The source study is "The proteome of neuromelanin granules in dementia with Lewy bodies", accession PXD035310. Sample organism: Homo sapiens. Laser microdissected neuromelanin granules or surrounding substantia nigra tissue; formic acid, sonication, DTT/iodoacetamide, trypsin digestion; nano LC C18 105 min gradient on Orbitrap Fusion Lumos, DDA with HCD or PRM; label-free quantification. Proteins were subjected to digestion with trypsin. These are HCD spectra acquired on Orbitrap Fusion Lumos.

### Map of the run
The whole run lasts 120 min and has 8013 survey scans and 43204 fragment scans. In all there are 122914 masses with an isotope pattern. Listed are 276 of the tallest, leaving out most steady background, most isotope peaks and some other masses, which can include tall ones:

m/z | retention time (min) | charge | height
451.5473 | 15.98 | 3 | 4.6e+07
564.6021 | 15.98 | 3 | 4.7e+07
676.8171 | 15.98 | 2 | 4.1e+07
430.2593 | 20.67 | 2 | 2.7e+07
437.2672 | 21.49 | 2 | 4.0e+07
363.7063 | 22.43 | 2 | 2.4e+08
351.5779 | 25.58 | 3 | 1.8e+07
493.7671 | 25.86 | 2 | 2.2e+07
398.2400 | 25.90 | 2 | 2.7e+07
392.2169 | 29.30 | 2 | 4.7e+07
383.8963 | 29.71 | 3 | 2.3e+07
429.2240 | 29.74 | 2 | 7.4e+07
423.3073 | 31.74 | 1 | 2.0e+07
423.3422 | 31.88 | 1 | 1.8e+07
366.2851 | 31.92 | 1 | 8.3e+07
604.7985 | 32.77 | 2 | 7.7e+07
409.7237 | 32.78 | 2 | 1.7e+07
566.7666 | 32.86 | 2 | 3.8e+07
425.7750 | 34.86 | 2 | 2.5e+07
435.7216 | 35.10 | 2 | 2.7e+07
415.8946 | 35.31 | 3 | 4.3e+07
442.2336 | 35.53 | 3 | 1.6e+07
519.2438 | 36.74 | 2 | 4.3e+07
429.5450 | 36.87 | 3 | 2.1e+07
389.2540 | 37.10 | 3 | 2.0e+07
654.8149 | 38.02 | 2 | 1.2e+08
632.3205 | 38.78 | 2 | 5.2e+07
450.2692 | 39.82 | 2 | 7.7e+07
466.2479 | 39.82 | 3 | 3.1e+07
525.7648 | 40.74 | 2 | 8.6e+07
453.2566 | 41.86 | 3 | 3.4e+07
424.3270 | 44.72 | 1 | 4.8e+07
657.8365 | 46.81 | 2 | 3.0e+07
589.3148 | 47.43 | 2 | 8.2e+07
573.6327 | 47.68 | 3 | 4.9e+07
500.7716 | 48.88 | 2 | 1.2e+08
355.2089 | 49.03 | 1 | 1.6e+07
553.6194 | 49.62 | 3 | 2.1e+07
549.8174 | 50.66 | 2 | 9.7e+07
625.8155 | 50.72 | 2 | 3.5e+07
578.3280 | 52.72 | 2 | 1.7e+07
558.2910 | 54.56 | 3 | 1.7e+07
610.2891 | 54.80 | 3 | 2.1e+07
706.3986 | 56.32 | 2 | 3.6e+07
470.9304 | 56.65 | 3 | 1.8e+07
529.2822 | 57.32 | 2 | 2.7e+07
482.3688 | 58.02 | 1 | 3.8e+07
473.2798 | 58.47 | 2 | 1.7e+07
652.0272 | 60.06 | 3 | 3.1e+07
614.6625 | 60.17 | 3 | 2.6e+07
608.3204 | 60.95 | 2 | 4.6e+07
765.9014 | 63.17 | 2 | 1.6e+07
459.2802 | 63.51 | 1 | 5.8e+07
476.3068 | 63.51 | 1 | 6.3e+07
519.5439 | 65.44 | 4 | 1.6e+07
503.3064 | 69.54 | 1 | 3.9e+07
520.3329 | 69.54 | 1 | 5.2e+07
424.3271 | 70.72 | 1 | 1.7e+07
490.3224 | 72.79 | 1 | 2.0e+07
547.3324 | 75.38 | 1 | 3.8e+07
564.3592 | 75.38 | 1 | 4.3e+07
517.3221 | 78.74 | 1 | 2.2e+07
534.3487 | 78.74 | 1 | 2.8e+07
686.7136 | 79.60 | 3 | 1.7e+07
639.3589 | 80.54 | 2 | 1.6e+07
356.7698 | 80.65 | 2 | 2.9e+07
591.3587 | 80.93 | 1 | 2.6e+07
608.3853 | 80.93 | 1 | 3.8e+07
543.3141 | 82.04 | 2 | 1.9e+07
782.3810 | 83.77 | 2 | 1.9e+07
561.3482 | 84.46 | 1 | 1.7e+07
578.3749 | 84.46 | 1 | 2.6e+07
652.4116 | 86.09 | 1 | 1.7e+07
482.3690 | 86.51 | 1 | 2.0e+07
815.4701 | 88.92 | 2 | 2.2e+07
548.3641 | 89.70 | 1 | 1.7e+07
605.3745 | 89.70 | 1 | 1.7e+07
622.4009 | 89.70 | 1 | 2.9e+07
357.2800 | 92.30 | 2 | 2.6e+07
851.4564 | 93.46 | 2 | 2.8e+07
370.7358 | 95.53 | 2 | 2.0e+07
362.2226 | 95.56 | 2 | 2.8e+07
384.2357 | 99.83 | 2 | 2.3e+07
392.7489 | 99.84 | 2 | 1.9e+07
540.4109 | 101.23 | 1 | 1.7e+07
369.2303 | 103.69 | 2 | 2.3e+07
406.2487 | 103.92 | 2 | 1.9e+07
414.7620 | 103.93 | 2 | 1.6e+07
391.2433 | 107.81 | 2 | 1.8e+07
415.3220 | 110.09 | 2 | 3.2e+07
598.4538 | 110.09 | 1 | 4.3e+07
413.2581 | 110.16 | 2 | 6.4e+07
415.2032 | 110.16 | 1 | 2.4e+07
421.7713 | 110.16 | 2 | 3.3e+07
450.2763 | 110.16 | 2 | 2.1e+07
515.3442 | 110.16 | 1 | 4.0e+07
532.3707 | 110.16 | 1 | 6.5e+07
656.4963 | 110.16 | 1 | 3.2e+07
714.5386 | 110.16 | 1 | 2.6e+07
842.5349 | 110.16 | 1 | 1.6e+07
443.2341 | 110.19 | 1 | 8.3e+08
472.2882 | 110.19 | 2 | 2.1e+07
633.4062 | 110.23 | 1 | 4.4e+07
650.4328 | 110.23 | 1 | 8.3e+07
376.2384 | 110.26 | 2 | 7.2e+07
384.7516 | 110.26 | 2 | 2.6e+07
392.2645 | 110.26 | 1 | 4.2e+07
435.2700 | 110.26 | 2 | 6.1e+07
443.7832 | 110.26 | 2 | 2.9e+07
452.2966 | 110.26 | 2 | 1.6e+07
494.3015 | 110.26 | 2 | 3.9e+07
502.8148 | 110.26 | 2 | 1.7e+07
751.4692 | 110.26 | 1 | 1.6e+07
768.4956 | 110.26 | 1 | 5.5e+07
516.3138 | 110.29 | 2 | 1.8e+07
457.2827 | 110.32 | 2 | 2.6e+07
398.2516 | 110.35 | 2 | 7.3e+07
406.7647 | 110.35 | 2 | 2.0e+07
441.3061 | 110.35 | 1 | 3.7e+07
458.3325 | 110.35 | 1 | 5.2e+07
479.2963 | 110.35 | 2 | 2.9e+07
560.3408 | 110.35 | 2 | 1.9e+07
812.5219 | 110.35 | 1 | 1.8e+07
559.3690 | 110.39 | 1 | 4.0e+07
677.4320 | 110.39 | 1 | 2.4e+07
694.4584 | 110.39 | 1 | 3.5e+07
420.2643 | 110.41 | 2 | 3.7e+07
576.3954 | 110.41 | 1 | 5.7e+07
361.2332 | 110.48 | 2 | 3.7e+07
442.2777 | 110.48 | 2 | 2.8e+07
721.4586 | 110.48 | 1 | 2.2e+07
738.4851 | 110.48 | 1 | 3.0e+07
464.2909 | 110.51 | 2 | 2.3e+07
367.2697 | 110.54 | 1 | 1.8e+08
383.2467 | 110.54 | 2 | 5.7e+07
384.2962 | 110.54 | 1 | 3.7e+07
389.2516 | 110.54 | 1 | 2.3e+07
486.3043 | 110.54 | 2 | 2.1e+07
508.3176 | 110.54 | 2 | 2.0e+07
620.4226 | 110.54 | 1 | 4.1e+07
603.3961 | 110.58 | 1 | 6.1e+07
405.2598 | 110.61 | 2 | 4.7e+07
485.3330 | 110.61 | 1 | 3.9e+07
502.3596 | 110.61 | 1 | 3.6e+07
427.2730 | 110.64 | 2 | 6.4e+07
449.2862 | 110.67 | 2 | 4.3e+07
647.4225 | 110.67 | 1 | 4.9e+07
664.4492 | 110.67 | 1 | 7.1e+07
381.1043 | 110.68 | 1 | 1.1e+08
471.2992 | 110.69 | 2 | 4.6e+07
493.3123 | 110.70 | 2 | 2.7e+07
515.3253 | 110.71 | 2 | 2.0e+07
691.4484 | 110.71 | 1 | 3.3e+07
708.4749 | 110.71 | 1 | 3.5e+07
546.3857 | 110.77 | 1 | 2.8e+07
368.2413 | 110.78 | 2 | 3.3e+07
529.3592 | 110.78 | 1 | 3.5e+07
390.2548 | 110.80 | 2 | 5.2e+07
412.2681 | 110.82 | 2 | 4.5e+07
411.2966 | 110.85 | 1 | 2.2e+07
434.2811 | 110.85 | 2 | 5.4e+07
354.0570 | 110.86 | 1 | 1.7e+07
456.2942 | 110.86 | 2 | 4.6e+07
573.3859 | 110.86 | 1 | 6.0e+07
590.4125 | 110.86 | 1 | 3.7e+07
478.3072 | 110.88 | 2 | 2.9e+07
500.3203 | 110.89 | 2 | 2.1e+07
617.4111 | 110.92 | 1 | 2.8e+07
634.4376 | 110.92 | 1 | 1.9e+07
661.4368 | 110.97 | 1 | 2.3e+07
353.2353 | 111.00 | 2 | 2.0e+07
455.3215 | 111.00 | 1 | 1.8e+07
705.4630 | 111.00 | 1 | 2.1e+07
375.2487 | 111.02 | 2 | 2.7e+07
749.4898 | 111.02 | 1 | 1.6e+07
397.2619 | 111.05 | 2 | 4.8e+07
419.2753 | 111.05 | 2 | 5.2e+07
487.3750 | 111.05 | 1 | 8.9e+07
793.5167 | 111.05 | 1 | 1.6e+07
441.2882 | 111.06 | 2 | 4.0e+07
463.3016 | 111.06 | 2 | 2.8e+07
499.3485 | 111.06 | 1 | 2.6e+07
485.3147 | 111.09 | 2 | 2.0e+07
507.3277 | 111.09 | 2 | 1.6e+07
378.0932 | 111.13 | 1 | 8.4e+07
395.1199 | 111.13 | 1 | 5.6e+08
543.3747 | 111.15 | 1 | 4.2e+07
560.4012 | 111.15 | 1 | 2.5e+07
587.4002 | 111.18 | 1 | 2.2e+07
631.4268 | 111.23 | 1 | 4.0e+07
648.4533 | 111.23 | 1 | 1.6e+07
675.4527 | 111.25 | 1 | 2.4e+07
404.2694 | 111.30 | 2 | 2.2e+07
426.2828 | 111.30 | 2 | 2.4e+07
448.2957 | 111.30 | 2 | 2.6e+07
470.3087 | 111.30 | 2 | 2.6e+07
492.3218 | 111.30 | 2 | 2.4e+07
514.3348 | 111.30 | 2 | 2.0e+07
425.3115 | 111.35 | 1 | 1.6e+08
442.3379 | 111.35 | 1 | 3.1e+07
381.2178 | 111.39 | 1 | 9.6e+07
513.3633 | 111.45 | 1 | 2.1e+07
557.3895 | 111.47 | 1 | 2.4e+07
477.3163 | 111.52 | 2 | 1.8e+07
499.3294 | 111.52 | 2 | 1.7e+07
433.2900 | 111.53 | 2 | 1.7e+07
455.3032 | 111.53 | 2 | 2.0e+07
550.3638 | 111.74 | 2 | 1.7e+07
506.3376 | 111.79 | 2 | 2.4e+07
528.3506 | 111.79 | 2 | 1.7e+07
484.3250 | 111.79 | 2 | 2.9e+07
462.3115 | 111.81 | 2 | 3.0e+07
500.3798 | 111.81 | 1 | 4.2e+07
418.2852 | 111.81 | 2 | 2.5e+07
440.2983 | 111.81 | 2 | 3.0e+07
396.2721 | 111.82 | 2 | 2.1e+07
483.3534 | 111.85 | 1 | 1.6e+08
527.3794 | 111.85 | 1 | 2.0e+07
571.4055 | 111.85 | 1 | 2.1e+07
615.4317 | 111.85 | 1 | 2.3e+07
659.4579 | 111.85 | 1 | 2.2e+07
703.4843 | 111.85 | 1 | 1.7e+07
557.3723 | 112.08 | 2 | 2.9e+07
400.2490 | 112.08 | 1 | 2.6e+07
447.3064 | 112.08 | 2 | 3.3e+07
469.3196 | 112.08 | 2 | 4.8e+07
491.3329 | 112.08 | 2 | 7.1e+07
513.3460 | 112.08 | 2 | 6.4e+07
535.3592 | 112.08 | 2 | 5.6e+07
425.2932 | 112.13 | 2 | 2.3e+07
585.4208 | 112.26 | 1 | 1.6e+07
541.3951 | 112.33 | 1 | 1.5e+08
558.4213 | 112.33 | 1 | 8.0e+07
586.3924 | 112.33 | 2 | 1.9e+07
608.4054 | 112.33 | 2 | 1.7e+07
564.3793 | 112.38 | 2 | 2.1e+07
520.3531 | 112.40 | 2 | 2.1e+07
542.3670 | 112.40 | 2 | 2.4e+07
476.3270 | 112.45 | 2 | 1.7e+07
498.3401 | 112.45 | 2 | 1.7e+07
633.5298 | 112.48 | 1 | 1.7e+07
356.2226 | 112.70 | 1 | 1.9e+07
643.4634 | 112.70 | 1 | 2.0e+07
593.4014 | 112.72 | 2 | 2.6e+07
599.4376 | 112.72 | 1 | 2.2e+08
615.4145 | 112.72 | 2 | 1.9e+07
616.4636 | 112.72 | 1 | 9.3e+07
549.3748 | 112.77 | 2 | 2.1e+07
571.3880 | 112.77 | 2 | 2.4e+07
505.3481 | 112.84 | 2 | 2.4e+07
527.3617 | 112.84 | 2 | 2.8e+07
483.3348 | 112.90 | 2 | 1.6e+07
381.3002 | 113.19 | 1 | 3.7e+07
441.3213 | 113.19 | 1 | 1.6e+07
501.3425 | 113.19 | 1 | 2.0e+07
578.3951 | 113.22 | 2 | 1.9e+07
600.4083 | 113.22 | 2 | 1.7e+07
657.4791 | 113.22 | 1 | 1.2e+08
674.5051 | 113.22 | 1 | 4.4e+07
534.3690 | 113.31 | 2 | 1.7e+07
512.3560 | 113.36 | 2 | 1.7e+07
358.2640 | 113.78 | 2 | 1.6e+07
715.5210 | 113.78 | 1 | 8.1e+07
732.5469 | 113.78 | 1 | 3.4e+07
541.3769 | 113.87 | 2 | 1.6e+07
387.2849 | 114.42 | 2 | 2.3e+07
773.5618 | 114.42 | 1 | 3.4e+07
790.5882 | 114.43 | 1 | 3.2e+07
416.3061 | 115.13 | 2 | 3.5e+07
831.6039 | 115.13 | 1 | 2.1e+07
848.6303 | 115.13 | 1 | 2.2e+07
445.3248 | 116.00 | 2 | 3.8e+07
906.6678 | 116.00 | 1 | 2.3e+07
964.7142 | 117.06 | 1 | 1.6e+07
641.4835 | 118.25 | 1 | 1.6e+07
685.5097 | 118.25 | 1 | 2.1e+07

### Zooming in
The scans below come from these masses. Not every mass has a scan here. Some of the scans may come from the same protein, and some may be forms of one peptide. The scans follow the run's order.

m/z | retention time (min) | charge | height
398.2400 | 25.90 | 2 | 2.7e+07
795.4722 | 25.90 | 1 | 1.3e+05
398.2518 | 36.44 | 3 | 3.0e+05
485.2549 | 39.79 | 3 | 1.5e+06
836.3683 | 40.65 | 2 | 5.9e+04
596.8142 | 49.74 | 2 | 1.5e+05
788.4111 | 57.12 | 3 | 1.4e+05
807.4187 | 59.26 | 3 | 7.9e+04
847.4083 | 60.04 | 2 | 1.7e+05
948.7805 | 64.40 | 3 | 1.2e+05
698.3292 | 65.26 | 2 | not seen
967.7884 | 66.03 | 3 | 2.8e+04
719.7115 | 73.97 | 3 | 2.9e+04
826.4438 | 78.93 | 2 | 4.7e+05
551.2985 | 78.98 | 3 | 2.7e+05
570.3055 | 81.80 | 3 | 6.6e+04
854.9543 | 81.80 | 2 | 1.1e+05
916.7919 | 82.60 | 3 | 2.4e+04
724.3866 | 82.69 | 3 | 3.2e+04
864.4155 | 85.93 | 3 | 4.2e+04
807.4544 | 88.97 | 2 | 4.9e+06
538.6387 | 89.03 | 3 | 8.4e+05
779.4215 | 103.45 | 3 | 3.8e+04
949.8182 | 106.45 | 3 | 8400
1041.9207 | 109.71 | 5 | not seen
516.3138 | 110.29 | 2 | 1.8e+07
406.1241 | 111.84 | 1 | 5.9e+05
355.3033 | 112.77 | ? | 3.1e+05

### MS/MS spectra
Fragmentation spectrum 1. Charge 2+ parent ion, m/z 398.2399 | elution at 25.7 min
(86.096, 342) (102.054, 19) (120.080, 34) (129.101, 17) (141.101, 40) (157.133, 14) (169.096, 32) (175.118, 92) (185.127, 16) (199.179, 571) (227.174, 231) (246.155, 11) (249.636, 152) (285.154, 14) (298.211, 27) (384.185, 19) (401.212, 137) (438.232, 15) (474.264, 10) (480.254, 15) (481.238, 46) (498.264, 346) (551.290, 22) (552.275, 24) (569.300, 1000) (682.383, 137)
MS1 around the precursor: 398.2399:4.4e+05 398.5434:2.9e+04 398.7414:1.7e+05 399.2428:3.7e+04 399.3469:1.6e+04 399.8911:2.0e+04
Likeliest peptide: IIAPPER
Probability correct: 0.99
Other candidates: none close
Source protein: Actin, cytoplasmic 2 (ACTG1, P63261) (or a close relative)
Peaks accounted for: {"y5": 569.300, "a2": 199.179, "y4": 498.264, "imm L/I": 86.096, "b2": 227.174, "y4^2+": 249.636, "y3": 401.212, "y6": 682.383, "y1": 175.118, "y4-NH3": 481.238, "int(AP-CO)": 141.101, "int(AP)": 169.096, "b3": 298.211, "y5-NH3": 552.275, "y5-H2O": 551.290, "y3-NH3": 384.185, "imm E": 102.054, "int(IA)": 185.127, "y4-H2O": 480.254, "int(IA-CO)": 157.133, "y5^2+": 285.154}

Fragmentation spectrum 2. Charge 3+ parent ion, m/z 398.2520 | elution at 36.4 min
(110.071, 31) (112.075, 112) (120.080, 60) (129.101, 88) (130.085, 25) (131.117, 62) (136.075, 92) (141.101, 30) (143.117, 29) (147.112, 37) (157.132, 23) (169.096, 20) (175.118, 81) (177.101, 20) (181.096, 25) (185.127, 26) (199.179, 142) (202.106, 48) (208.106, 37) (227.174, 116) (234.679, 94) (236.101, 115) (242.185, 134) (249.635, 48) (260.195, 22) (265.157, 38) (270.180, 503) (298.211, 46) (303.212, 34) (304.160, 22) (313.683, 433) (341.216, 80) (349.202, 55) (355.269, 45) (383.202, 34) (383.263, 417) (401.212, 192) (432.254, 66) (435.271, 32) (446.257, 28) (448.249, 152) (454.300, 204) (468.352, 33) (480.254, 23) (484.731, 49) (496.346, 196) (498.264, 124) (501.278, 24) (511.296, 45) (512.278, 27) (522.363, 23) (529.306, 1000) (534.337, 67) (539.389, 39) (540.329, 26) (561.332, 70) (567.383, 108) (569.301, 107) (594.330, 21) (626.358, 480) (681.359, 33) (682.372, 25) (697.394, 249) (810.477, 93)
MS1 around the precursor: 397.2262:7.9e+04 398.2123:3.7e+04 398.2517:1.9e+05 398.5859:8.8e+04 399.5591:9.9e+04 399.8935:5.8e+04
Likeliest peptide: [+27.9949]-IKIIAPPERK
Probability correct: 0.45
Other candidates: IK[+27.9949]IIAPPERK, probability 0.45
Source protein: Actin, cytoplasmic 2 (ACTG1, P63261) (or a close relative)
Fragments explained for the leading candidate: {"y4": 529.306, "b2": 270.180, "y5": 626.358, "y5^2+": 313.683, "b3": 383.263, "y6": 697.394, "b4": 496.346, "int(II-CO)": 199.179, "a2": 242.185, "int(II)": 227.174, "b5": 567.383, "y7": 810.477, "y1-H2O": 129.101, "y3": 432.254, "y6^2+": 349.202, "int(IIA)": 298.211, "a3": 355.269, "y4-H2O": 511.296, "a5": 539.389, "y4^2+": 265.157, "y1": 147.112, "y2": 303.212, "int(PER)": 383.202, "a4": 468.352, "int(AP-CO)": 141.101, "y4-NH3": 512.278, "int(IA)": 185.127, "y1-NH3": 130.085, "int(PPER)": 480.254, "int(IA-CO)": 157.132, "int(AP)": 169.096}

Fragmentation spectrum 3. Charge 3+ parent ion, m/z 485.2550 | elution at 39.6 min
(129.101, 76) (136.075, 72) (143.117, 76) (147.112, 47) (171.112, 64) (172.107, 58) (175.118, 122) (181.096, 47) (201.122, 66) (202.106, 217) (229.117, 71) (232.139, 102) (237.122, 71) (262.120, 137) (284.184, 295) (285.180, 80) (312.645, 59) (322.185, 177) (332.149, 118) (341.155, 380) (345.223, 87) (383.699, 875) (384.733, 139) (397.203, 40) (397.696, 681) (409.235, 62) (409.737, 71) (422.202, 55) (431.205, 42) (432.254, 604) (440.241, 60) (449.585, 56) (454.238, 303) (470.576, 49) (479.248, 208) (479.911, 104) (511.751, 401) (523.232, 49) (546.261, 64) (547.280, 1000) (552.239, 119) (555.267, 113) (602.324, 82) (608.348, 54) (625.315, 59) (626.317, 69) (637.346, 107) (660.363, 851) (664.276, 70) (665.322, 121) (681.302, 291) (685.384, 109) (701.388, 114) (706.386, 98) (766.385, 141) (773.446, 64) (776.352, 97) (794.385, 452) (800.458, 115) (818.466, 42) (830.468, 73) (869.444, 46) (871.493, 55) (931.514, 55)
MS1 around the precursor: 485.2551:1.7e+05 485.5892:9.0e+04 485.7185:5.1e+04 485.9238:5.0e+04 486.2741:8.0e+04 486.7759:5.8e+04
Likeliest peptide: LM[+15.9949]KSAIGEGM[+15.9949]TRK
Probability correct: 0.70
Other candidates: none close
Source protein: V-type proton ATPase subunit B, brain isoform (ATP6V1B2, P21281) (or a close relative), if the peptide is right
Peaks accounted for: {"b5": 547.280, "b6": 660.363, "y7^2+": 397.696, "y7": 794.385, "y8^2+": 454.238, "parent-H2O^3+": 479.248, "y1-H2O": 129.101, "y1": 147.112}

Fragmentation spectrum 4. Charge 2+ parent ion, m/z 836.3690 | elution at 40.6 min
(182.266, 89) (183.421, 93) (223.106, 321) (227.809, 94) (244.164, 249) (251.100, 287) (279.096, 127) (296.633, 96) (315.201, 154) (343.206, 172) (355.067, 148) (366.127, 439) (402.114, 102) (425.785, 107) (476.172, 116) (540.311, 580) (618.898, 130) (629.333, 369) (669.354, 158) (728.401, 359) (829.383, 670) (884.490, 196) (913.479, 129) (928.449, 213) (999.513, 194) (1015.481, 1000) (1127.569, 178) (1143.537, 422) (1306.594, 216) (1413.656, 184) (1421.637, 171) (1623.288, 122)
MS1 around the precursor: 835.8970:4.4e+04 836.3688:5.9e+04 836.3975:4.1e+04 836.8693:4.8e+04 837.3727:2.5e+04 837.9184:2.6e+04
Likeliest peptide: SYDYQSVC[+57.0215]EPGAAPK
Probability correct: 0.99
Other candidates: none close
Source protein: Voltage-dependent calcium channel subunit alpha-2/delta-1 (CACNA2D1, P54289)
Peaks accounted for: {"y10": 1015.481, "y8": 829.383, "y6": 540.311, "b3": 366.127, "y11": 1143.537, "a2": 223.106, "b2": 251.100, "y2": 244.164, "y12": 1306.594, "y9": 928.449, "y13": 1421.637, "y7": 669.354, "y3": 315.201, "int(YD)": 279.096}

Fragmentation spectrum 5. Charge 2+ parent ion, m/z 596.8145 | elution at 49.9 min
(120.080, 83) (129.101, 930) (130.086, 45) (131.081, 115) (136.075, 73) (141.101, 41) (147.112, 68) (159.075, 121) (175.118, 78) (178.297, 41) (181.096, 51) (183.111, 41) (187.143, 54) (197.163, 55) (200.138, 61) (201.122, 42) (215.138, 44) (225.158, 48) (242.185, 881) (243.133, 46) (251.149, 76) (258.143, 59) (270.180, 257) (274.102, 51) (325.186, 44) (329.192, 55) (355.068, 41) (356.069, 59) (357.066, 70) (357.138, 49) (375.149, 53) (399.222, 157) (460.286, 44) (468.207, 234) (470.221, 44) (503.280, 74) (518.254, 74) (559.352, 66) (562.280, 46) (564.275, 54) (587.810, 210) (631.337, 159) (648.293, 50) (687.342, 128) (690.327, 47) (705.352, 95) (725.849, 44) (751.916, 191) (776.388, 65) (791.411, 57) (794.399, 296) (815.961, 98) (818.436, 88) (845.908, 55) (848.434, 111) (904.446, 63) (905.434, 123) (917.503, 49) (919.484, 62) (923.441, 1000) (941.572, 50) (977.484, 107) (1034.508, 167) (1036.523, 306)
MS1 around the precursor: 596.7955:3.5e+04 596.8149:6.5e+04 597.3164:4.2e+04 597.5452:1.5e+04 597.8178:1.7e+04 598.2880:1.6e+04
Likeliest peptide: [+57.0215]-VLEYLNQEK
Probability correct: 0.80
Other candidates: none close
Source protein: Secretogranin-2 (SCG2, P13521), if the peptide is right
Peaks accounted for: {"y7": 923.441, "a1": 129.101, "a2": 242.185, "y8": 1036.523, "y6": 794.399, "b2": 270.180, "parent-H2O^2+": 587.810, "y5": 631.337, "b3": 399.222, "y7-H2O": 905.434, "y4": 518.254, "imm Y": 136.075, "y1": 147.112, "y6-H2O": 776.388, "y2-H2O": 258.143, "int(LE)": 243.133, "b4": 562.280, "y1-NH3": 130.086, "int(LE-CO)": 215.138}

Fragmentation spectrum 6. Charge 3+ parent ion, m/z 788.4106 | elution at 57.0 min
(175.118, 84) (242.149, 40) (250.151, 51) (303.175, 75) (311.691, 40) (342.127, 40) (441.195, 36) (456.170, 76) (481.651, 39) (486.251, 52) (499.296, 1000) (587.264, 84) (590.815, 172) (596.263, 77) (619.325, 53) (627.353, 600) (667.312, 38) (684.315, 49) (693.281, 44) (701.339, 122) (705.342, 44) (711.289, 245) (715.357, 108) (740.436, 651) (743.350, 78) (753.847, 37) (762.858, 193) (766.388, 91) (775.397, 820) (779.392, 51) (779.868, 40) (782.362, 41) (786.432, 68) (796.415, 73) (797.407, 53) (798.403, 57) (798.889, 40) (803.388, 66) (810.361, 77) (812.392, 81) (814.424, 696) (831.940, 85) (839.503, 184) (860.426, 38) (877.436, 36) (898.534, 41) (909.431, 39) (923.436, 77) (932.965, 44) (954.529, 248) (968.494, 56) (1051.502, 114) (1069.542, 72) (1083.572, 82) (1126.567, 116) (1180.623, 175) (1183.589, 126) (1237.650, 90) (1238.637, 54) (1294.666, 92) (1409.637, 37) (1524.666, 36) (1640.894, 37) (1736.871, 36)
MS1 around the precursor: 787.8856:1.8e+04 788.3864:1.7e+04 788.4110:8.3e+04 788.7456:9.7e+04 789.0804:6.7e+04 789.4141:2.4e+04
Likeliest peptide: VKEESQLPGTGGPEDVLQPVQR
Probability correct: 0.99
Other candidates: none close
Source protein: A-kinase anchor protein 12 (AKAP12, Q02952)
Peaks accounted for: {"y4": 499.296, "y15^2+": 775.397, "b7": 814.424, "y6": 740.436, "y5": 627.353, "y8": 954.529, "b15^2+": 762.858, "y7": 839.503, "y10": 1180.623, "y10^2+": 590.815, "b12": 1183.589, "b6": 701.339, "b11": 1126.567, "y12": 1294.666, "y15-H2O^2+": 766.388, "y11": 1237.650, "y16^2+": 831.940, "y1": 175.118, "y9": 1083.572, "b16^2+": 812.392, "y2": 303.175, "b7-H2O": 796.415, "b10": 1069.542, "a7": 786.432, "b16-H2O^2+": 803.388, "b9": 968.494, "y11^2+": 619.325, "b4": 486.251, "y4^2+": 250.151, "b6-NH3": 684.315, "b18^2+": 932.965, "b14^2+": 705.342, "int(PED)": 342.127, "int(QL)": 242.149, "b17-NH3^2+": 860.426, "b15-H2O^2+": 753.847, "int(PEDV)": 441.195, "b17": 1736.871}

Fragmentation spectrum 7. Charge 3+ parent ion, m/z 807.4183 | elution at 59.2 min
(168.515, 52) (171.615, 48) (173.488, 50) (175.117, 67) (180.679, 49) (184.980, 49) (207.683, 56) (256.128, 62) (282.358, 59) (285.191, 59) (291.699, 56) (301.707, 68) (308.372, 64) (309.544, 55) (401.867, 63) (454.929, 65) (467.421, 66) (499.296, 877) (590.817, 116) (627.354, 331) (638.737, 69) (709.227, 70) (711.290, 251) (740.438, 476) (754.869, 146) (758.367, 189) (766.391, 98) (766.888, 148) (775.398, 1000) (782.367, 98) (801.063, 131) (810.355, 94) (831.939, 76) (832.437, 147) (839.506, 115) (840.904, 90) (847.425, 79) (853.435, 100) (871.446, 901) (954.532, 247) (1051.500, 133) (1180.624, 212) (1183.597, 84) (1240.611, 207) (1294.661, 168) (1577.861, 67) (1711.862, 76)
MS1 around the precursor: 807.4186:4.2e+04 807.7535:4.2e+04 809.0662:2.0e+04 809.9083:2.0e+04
Compared with scan 6, this peptide measures about 57.02 Da heavier. The peaks in common include scan 6's y6, y7, y8, y10, y10^2+, y12, y15^2+ and y16^2+. Shifted by that mass, divided by the ion's charge: that scan's b6 to 758.367, b7 to 871.446, b11 to 1183.597, b12 to 1240.611, b16^2+ to 840.904.
Likeliest peptide: [+57.0215]-VKEESQLPGTGGPEDVLQPVQR
Probability correct: 0.50
Other candidates: VK[+57.0215]EESQLPGTGGPEDVLQPVQR, probability 0.15
Source protein: A-kinase anchor protein 12 (AKAP12, Q02952), if the peptide is right
Fragments explained for the leading candidate: {"y15^2+": 775.398, "b7": 871.446, "y4": 499.296, "y6": 740.438, "y5": 627.354, "y8": 954.532, "y10": 1180.624, "b12": 1240.611, "b6": 758.367, "y12": 1294.661, "y15-NH3^2+": 766.888, "y16^2+ M+1": 832.437, "y10^2+": 590.817, "y7": 839.506, "b7-H2O": 853.435, "y15-H2O^2+": 766.391, "b15-H2O^2+": 782.367, "b16^2+": 840.904, "b11": 1183.597, "y16^2+": 831.939, "y1": 175.117, "int(PGT)": 256.128, "b2": 285.191}

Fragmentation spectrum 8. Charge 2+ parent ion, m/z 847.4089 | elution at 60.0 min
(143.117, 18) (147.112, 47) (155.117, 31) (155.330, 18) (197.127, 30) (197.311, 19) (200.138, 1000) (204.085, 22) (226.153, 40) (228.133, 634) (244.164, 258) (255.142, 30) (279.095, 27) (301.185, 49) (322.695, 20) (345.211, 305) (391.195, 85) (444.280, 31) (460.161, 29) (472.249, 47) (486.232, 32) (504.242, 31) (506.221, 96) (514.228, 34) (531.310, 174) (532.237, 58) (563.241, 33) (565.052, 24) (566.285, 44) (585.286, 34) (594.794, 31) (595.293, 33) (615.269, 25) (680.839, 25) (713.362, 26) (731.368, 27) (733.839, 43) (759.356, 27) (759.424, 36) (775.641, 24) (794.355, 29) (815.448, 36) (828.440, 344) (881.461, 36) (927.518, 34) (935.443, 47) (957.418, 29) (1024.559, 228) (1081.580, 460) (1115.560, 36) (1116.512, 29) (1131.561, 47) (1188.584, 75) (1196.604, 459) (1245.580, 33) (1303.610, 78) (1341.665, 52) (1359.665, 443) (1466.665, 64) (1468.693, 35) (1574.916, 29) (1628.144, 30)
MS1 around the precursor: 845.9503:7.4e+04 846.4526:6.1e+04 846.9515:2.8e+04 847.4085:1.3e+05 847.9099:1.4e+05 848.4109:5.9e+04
Likeliest peptide: unassigned

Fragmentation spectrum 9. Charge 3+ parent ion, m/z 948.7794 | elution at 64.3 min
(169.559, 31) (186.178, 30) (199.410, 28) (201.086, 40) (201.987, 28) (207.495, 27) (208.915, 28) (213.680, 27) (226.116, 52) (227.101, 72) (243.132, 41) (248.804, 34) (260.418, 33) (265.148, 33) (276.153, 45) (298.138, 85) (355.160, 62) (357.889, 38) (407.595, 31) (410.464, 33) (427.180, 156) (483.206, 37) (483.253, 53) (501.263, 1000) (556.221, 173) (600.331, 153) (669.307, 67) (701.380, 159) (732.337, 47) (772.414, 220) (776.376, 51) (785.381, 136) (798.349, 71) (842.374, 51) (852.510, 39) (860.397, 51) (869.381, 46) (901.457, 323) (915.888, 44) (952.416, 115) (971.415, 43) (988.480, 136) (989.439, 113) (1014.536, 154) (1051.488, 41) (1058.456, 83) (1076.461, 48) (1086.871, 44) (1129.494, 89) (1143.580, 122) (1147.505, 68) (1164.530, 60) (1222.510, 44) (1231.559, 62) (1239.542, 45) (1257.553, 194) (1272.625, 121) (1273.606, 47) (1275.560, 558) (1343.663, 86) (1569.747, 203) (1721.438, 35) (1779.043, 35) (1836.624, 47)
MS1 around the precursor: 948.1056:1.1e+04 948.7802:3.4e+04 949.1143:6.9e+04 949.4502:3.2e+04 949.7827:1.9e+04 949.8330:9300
Likeliest peptide: IGTETTEGAESAQPEAEELEATVPQEK
Probability correct: 0.99
Other candidates: none close
Source protein: Amphiphysin (AMPH, P49418)
Peaks accounted for: {"y4": 501.263, "b13": 1275.560, "y8": 901.457, "y7": 772.414, "y14": 1569.747, "b13-H2O": 1257.553, "int(PEAEE)": 556.221, "y6": 701.380, "int(PEAE)": 427.180, "y9": 1014.536, "y5": 600.331, "y14^2+": 785.381, "y10": 1143.580, "y11": 1272.625, "b10": 989.439, "b12-H2O": 1129.494, "y12": 1343.663, "int(PEA)": 298.138, "b11-H2O": 1058.456, "int(PE)": 227.101, "b12": 1147.505, "int(PEAEEL)": 669.307, "int(QPE)": 355.160, "y4-H2O": 483.253, "int(QP)": 226.116, "y14-H2O^2+": 776.376, "b9": 860.397, "b11": 1076.461, "b7": 732.337, "y2": 276.153, "b10-H2O": 971.415, "int(EL)": 243.132, "int(AE)": 201.086}

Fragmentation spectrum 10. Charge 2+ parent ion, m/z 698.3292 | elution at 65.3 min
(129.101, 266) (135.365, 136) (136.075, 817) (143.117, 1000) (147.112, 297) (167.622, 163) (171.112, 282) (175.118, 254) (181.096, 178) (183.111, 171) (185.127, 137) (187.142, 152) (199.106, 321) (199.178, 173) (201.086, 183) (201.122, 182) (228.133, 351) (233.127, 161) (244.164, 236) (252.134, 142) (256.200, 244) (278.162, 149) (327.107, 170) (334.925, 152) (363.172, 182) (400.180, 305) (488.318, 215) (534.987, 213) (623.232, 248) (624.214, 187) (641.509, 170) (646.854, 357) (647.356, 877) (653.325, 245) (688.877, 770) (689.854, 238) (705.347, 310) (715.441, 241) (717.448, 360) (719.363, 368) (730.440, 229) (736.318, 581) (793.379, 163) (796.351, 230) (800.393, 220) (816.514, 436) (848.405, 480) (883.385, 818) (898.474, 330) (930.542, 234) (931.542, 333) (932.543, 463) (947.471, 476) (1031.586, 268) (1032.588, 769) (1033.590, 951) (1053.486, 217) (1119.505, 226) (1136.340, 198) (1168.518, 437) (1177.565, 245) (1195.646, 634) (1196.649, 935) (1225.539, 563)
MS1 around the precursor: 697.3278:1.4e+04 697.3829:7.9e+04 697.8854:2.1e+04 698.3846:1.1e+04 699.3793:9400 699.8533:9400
Likeliest peptide: [+57.0215]-LGDGLFLQC[+57.0215]C[+57.0215]R
Probability correct: 0.80
Other candidates: none close
Source protein: Isocitrate dehydrogenase [NAD] subunit gamma, mitochondrial (IDH3G, P51553), if the peptide is right
Peaks accounted for: {"a1": 143.117, "y6": 883.385, "y5": 736.318, "y10": 1225.539, "y9": 1168.518, "b2": 228.133, "b4": 400.180, "b1": 171.112, "y1": 175.118, "y4": 623.232, "y8": 1053.486}

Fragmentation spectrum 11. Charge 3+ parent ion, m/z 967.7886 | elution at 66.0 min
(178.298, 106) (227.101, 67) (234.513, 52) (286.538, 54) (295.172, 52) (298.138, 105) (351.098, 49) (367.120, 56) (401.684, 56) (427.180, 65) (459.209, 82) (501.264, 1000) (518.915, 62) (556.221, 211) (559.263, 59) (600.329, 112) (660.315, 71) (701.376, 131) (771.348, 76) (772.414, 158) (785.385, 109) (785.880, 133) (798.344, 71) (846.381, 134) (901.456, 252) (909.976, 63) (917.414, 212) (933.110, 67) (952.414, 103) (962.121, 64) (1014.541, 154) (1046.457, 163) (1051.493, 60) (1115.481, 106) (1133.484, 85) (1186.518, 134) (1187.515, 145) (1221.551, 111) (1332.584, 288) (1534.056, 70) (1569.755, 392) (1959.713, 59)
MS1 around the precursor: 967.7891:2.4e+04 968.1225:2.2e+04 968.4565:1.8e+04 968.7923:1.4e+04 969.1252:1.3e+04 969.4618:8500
Compared with scan 9, this peptide measures about 57.03 Da heavier. Recurring here: that scan's y4, y5, y6, y7, y8, y9, y14 and y14^2+. Moved by the same mass: scan 9's b9 to 917.414, b10 to 1046.457, b11 to 1133.484, b13 to 1332.584.
Likeliest peptide: [+57.0215]-IGTETTEGAESAQPEAEELEATVPQEK
Probability correct: 0.65
Other candidates: none close
Source protein: Amphiphysin (AMPH, P49418), if the peptide is right
Peaks accounted for: {"y4": 501.264, "y14": 1569.755, "b13": 1332.584, "y8": 901.456, "b9": 917.414, "int(PEAEE)": 556.221, "b10": 1046.457, "y7": 772.414, "y9": 1014.541, "b12-H2O M+1": 1187.515, "b12-H2O": 1186.518, "b8": 846.381, "y14^2+ M+1": 785.880, "y6": 701.376, "y5": 600.329, "y14^2+": 785.385, "b11-H2O": 1115.481, "int(PEA)": 298.138, "b11": 1133.484, "b7-H2O": 771.348, "b6": 660.315, "int(PE)": 227.101, "int(PEAE)": 427.180, "b5": 559.263}

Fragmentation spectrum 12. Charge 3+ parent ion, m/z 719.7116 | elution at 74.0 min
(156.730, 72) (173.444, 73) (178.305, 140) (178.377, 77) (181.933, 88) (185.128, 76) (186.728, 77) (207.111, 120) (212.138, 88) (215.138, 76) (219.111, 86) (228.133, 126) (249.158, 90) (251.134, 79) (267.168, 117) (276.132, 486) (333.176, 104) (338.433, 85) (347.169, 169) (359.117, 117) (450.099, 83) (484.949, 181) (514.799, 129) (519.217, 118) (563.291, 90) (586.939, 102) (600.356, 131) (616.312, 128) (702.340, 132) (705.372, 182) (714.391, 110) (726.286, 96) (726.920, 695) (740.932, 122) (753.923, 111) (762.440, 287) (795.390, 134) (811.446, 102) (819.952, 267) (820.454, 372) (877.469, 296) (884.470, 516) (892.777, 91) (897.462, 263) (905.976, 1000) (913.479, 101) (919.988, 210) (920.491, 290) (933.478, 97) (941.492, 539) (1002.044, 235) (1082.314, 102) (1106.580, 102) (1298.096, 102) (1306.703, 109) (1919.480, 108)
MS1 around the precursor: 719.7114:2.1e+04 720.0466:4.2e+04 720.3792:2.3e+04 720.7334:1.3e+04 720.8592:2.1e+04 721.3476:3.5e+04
Likeliest peptide: AGFAGDDAPR[+0.9840]AVFPSIVGRPR
Probability correct: 0.40
Other candidates: none close
Source protein: Actin, cytoplasmic 2 (ACTG1, P63261) (or a close relative), if the peptide is right
Peaks accounted for: {"y17^2+": 905.976, "y13^2+": 726.920, "y18^2+": 941.492, "b3": 276.132, "y15^2+ M+1": 820.454, "y16^2+": 877.469, "y14^2+": 762.440, "y15^2+": 819.952, "y17-NH3^2+": 897.462, "b4": 347.169, "y9^2+": 514.799, "b6": 519.217, "int(AGDD)": 359.117, "y14-NH3^2+": 753.923, "y15-NH3^2+": 811.446, "int(FA)": 219.111}

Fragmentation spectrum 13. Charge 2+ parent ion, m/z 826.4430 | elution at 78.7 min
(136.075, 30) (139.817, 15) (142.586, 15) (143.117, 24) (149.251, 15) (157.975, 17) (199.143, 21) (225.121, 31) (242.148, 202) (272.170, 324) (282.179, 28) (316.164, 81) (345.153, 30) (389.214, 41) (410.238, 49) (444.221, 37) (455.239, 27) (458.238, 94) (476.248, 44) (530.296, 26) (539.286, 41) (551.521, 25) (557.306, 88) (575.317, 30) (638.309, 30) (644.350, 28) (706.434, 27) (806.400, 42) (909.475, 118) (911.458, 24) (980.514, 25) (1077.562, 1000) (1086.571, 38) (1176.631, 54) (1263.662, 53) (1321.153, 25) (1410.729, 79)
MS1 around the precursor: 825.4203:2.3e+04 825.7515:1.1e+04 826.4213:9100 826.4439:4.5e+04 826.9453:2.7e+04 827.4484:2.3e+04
Likeliest peptide: IQFSVPAPPSQLDPR
Probability correct: 0.99
Other candidates: none close
Source protein: Protein phosphatase 1 regulatory subunit 1B (PPP1R1B, Q9UD71)
Peaks accounted for: {"y10": 1077.562, "y2": 272.170, "b2": 242.148, "y8": 909.475, "b4-H2O": 458.238, "b5-H2O": 557.306, "y13": 1410.729, "y11": 1176.631, "y12": 1263.662, "b4": 476.248, "b3": 389.214, "y10^2+": 539.286, "b2-NH3": 225.121, "b5": 575.317, "int(PPSQLD)": 638.309, "y8^2+": 455.239, "y9": 980.514}

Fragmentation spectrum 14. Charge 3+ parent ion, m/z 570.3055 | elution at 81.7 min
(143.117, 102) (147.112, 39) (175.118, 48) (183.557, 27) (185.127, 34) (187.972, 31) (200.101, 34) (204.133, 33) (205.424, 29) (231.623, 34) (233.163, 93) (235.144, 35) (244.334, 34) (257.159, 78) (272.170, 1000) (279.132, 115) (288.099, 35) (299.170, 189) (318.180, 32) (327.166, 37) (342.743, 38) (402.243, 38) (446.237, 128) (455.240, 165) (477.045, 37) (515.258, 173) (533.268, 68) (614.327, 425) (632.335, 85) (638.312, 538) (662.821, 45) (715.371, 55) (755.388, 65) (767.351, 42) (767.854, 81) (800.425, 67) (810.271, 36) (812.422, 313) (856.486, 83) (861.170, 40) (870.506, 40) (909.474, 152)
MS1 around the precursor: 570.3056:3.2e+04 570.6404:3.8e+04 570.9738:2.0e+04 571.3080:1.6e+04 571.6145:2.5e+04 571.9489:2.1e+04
Against scan 13, the neutral mass is about 57.02 Da heavier. Shared peaks include that scan's y2, y8 and y8^2+. Shifted by that mass: that scan's b2 to 299.170, b3 to 446.237, b4 to 533.268, b5 to 632.335.
Likeliest peptide: [+57.0215]-IQFSVPAPPSQLDPR
Probability correct: 0.75
Other candidates: none close
Source protein: Protein phosphatase 1 regulatory subunit 1B (PPP1R1B, Q9UD71), if the peptide is right
Peaks accounted for: {"y2": 272.170, "int(PPSQLD)": 638.312, "b5-H2O": 614.327, "y7": 812.422, "b2": 299.170, "b4-H2O": 515.258, "y8^2+": 455.240, "y8": 909.474, "b3": 446.237, "a1": 143.117, "b5": 632.335, "b4": 533.268, "b7": 800.425, "y6": 715.371, "y1": 175.118}

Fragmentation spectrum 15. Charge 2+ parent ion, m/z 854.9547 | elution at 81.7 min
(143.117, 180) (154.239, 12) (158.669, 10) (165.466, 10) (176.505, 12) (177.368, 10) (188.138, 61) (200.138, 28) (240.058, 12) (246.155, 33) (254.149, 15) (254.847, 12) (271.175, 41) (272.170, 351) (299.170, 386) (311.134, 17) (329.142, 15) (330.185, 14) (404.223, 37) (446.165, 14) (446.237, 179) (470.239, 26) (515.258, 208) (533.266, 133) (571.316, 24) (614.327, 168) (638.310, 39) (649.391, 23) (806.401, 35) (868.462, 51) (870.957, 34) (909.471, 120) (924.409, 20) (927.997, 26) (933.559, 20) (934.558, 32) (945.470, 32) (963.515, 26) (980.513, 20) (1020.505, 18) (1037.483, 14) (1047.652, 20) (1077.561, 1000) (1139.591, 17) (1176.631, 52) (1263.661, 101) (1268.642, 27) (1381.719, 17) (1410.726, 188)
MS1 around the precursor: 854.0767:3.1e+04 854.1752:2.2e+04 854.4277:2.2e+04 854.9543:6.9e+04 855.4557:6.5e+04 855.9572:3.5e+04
Against scan 13, this peptide measures about 57.02 Da heavier. Recurring here: scan 13's y2, y8, y9, y10, y11, y12 and y13. Shifted by that mass: that scan's b2 to 299.170, b3 to 446.237, b4 to 533.266.
Likeliest peptide: [+57.0215]-IQFSVPAPPSQLDPR
Probability correct: 0.75
Other candidates: none close
Source protein: Protein phosphatase 1 regulatory subunit 1B (PPP1R1B, Q9UD71), if the peptide is right
Peaks accounted for: {"y10": 1077.561, "b2": 299.170, "y2": 272.170, "b4-H2O": 515.258, "y13": 1410.726, "a1": 143.117, "b3": 446.237, "b5-H2O": 614.327, "b4": 533.266, "y8": 909.471, "y12": 1263.661, "y11": 1176.631, "a2": 271.175, "int(PPSQLD)": 638.310, "y9": 980.513}

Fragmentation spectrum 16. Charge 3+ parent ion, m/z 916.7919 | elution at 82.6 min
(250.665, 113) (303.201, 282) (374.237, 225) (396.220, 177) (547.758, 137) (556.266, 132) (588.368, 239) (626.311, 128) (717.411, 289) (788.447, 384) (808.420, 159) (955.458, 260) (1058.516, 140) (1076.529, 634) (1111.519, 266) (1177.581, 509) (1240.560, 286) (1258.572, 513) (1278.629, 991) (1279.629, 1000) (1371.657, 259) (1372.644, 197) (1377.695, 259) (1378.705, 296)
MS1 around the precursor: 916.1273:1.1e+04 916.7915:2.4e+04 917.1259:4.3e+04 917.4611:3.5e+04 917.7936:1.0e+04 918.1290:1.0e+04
Likeliest peptide: APQVTESIESSELVTTC[+57.0215]QAETLAGVK
Probability correct: 0.99
Other candidates: none close
Source protein: A-kinase anchor protein 12 (AKAP12, Q02952)
Peaks accounted for: {"y12 M+1": 1279.629, "y12": 1278.629, "y10": 1076.529, "b12": 1258.572, "y11": 1177.581, "y8": 788.447, "y13 M+1": 1378.705, "y7": 717.411, "b12-H2O": 1240.560, "y3": 303.201, "b11-H2O": 1111.519, "b13": 1371.657, "y13": 1377.695, "y6": 588.368, "y4": 374.237, "b4": 396.220, "b8-H2O": 808.420, "y10-H2O": 1058.516, "b6": 626.311}

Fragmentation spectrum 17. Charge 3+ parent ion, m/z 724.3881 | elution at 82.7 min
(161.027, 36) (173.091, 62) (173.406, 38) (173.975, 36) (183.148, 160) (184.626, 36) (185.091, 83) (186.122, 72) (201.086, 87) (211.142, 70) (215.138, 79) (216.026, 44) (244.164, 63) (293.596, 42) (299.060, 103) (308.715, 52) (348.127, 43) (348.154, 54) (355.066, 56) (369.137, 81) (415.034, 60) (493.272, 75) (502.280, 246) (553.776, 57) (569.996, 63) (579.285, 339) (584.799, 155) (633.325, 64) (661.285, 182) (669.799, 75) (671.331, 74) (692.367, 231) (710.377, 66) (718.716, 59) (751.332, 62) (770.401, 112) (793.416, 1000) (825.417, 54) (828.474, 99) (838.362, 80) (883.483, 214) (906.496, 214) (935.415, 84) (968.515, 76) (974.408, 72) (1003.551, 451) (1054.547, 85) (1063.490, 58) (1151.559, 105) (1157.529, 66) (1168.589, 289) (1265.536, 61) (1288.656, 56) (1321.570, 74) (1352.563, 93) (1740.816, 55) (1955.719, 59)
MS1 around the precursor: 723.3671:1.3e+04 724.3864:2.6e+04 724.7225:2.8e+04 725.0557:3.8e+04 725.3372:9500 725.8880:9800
Likeliest peptide: AENGK[+58.0055]LVINGNPITIFQER
Probability correct: 0.70
Other candidates: none close
Source protein: Glyceraldehyde-3-phosphate dehydrogenase (GAPDH, P04406), if the peptide is right
Peaks accounted for: {"y6": 793.416, "y8": 1003.551, "y4": 579.285, "b11": 1168.589, "y8^2+": 502.280, "y5": 692.367, "y7": 906.496, "b8": 883.483, "int(PI-CO)": 183.148, "b11^2+": 584.799, "b7": 770.401, "b11-NH3": 1151.559, "b2": 201.086, "b10": 1054.547, "int(IT)": 215.138, "y8-H2O^2+": 493.272, "b6": 671.331, "int(PI)": 211.142, "b12^2+": 633.325, "a2": 173.091, "y11": 1288.656}

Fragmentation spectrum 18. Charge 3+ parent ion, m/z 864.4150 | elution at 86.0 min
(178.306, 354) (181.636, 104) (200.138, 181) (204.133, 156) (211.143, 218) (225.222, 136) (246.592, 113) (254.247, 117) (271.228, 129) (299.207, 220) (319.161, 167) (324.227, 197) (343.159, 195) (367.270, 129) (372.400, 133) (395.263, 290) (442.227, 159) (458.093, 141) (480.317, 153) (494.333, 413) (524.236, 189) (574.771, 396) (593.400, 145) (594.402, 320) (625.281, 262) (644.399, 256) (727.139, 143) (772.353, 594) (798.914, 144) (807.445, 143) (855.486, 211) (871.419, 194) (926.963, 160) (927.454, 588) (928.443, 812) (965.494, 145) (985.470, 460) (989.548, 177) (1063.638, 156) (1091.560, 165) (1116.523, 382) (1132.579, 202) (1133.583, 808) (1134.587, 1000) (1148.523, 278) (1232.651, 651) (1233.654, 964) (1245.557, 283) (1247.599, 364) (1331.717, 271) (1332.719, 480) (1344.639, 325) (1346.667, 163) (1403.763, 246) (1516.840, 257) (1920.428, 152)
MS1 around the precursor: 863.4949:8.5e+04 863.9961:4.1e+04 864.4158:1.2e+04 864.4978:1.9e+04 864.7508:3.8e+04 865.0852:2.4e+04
Likeliest peptide: IK[+57.0215]WGDAGAEYVVESTGVFTTM[+15.9949]EK
Probability correct: 0.30
Other candidates: [+57.0215]-IKWGDAGAEYVVESTGVFTTM[+15.9949]EK, probability 0.25
Source protein: Glyceraldehyde-3-phosphate dehydrogenase (GAPDH, P04406), if the peptide is right
Fragments explained for the leading candidate: {"y8": 928.443, "y6": 772.353, "b9": 985.470, "b10^2+": 574.771, "y10": 1116.523, "b11": 1247.599, "y12": 1344.639, "y11": 1245.557, "b10": 1148.523, "y5": 625.281, "b2": 299.207, "y7": 871.419, "y4": 524.236, "b12": 1346.667, "y9-CH4SO": 965.494}

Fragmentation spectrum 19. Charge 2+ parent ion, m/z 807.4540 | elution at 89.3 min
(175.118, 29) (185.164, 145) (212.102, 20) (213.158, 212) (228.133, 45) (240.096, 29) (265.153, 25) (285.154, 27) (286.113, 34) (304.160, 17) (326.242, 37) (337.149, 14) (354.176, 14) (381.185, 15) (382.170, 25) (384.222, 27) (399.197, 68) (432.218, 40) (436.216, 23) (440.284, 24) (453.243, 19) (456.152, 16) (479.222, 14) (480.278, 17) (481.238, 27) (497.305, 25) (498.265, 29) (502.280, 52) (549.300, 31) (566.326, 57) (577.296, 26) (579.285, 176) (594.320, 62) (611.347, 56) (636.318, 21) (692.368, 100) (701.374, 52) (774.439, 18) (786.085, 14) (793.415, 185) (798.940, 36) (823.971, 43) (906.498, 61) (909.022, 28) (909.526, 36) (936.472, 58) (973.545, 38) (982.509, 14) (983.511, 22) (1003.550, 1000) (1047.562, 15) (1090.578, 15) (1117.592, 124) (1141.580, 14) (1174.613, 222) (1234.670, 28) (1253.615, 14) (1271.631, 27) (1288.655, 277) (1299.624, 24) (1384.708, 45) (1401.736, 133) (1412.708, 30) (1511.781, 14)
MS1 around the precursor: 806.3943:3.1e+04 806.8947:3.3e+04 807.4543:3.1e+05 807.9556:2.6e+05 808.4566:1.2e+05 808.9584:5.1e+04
Likeliest peptide: LVINGNPITIFQER
Probability correct: 0.99
Other candidates: none close
Source protein: Glyceraldehyde-3-phosphate dehydrogenase (GAPDH, P04406)
Peaks accounted for: {"y8": 1003.550, "y11": 1288.655, "y10": 1174.613, "b2": 213.158, "y6": 793.415, "y4": 579.285, "a2": 185.164, "y12": 1401.736, "y9": 1117.592, "y5": 692.368, "int(INGN)": 399.197, "b6-NH3": 594.320, "y7": 906.498, "b6": 611.347, "y8^2+": 502.280, "y12^2+": 701.374, "y12-NH3": 1384.708, "int(IN)": 228.133, "y3": 432.218, "b3": 326.242, "parent-NH3^2+": 798.940, "int(NGN)": 286.113, "y1": 175.118, "int(VING)": 384.222, "y11-NH3": 1271.631, "int(ING)": 285.154, "b5": 497.305, "b4": 440.284, "y11-NH3^2+": 636.318, "int(NP)": 212.102, "y2": 304.160, "b5-NH3": 480.278}

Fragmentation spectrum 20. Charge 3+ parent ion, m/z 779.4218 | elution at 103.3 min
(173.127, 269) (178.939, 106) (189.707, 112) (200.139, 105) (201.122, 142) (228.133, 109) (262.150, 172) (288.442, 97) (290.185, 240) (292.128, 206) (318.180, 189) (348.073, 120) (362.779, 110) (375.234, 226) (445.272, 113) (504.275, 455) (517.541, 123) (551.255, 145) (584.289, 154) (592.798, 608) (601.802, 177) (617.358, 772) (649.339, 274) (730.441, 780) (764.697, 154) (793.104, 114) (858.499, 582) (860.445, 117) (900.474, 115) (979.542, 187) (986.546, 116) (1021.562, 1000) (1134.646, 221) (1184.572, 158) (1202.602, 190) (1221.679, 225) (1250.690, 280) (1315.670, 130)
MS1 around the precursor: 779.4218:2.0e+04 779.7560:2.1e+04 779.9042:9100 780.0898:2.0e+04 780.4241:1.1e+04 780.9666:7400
Likeliest peptide: [+57.0215]-LFEKPLDSQSIYQLIEISR
Probability correct: 0.55
Other candidates: none close
Source protein: Secretogranin-2 (SCG2, P13521), if the peptide is right
Peaks accounted for: {"y8": 1021.562, "y6": 730.441, "y5": 617.358, "b10-H2O^2+": 592.798, "y7": 858.499, "y4": 504.275, "b11-H2O^2+": 649.339, "int(SI-CO)": 173.127, "a2": 290.185, "y3": 375.234, "y10": 1221.679, "y9": 1134.646, "int(YQ)": 292.128, "b10": 1202.602, "b2": 318.180, "b10^2+": 601.802, "y2": 262.150, "int(SI)": 201.122, "b11": 1315.670, "b14^2+": 860.445, "b7": 900.474}

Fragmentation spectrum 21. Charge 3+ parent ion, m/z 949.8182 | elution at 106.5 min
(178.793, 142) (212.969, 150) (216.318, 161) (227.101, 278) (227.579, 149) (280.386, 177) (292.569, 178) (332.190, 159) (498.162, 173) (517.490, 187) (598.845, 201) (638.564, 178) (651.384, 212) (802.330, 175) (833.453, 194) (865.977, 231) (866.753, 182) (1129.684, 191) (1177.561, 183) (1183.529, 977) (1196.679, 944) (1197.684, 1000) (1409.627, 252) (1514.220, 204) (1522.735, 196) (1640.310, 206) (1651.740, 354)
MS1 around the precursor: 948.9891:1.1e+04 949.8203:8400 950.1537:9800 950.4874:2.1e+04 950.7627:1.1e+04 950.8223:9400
Likeliest peptide: [+57.0215]-ILFHGEGDQEPELEPGDVIIVLDQK
Probability correct: 0.15
Other candidates: ILFH[+57.0215]GEGDQEPELEPGDVIIVLDQK, probability 0.10
Source protein: DnaJ homolog subfamily A member 4 (DNAJA4, Q8WW22), if the peptide is right
Fragments explained for the leading candidate: {"y11 M+1": 1197.684, "b10": 1183.529, "y11": 1196.679, "b14": 1651.740, "b12": 1409.627, "y11^2+": 598.845}

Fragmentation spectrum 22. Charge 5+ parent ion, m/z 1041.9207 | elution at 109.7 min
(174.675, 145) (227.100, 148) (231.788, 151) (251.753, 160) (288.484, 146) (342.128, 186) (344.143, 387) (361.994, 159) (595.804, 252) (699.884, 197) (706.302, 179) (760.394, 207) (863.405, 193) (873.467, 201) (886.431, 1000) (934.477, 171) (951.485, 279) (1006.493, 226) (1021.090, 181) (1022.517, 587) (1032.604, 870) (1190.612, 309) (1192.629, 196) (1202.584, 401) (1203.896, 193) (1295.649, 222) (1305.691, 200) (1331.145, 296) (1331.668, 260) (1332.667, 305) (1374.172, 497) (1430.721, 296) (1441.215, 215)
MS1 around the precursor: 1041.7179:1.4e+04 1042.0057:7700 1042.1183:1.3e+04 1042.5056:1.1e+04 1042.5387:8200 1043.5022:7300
Likeliest peptide: no reliable match

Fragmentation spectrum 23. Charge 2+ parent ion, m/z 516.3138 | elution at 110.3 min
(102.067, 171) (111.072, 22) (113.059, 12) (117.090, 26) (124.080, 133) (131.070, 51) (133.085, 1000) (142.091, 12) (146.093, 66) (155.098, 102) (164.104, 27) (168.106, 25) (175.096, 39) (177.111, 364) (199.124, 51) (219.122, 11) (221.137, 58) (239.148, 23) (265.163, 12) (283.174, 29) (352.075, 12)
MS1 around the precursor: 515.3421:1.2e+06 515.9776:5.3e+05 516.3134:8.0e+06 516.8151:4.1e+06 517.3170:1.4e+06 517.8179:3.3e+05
Likeliest peptide: [+57.0215]-ISITKREK
Probability correct: 0.35
Other candidates: none close
Source protein: Titin (TTN, Q8WZ42), if the peptide is right
Peaks accounted for: nothing assigned

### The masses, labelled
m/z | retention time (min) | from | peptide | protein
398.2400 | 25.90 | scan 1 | IIAPPER | ACTG1 (or a close relative)
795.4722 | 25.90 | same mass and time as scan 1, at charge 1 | IIAPPER | ACTG1 (or a close relative)
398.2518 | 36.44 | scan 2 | [+27.9949]-IKIIAPPERK (site uncertain) | ACTG1 (or a close relative)
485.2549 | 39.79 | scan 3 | LM[+15.9949]KSAIGEGM[+15.9949]TRK (uncertain) | ATP6V1B2 (or a close relative), if the peptide is right
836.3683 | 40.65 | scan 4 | SYDYQSVC[+57.0215]EPGAAPK | CACNA2D1
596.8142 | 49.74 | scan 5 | [+57.0215]-VLEYLNQEK (uncertain) | SCG2, if the peptide is right
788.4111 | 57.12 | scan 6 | VKEESQLPGTGGPEDVLQPVQR | AKAP12
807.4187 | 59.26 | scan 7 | [+57.0215]-VKEESQLPGTGGPEDVLQPVQR (uncertain) | AKAP12, if the peptide is right
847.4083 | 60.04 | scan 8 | unassigned | -
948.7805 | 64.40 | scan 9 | IGTETTEGAESAQPEAEELEATVPQEK | AMPH
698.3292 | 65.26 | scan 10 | [+57.0215]-LGDGLFLQC[+57.0215]C[+57.0215]R (uncertain) | IDH3G, if the peptide is right
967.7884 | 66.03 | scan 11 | [+57.0215]-IGTETTEGAESAQPEAEELEATVPQEK (uncertain) | AMPH, if the peptide is right
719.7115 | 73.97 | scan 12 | AGFAGDDAPR[+0.9840]AVFPSIVGRPR (only a guess) | ACTG1 (or a close relative), if the peptide is right
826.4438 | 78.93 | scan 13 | IQFSVPAPPSQLDPR | PPP1R1B
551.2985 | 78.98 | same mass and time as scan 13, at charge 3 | IQFSVPAPPSQLDPR | PPP1R1B
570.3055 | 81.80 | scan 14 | [+57.0215]-IQFSVPAPPSQLDPR (uncertain) | PPP1R1B, if the peptide is right
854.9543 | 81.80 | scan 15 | [+57.0215]-IQFSVPAPPSQLDPR (uncertain) | PPP1R1B, if the peptide is right
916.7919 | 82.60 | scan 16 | APQVTESIESSELVTTC[+57.0215]QAETLAGVK | AKAP12
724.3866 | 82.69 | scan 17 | AENGK[+58.0055]LVINGNPITIFQER (uncertain) | GAPDH, if the peptide is right
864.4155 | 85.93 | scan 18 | IK[+57.0215]WGDAGAEYVVESTGVFTTM[+15.9949]EK (only a guess) | GAPDH, if the peptide is right
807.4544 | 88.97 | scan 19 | LVINGNPITIFQER | GAPDH
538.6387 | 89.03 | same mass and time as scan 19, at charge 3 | LVINGNPITIFQER | GAPDH
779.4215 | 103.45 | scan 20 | [+57.0215]-LFEKPLDSQSIYQLIEISR (uncertain) | SCG2, if the peptide is right
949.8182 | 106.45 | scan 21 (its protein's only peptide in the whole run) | [+57.0215]-ILFHGEGDQEPELEPGDVIIVLDQK (only a guess) | DNAJA4, if the peptide is right (rests on one peptide)
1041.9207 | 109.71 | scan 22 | unassigned | -
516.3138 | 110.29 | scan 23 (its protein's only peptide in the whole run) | [+57.0215]-ISITKREK (only a guess) | TTN, if the peptide is right (rests on one peptide)
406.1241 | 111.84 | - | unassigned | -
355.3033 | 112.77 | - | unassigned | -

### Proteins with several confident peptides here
- Scans 1 and 2: 2 peptides of Actin, cytoplasmic 2 (ACTG1, P63261). These scans cover residues 327-336 of its 375 residues. Each could also come from a close relative. Scan 12 may belong here too.
- Scans 6 and 16: 2 peptides of A-kinase anchor protein 12 (AKAP12, Q02952). These scans cover residues 1050-1071 and 1123-1148 of its 1782 residues. Scan 7 may belong here too.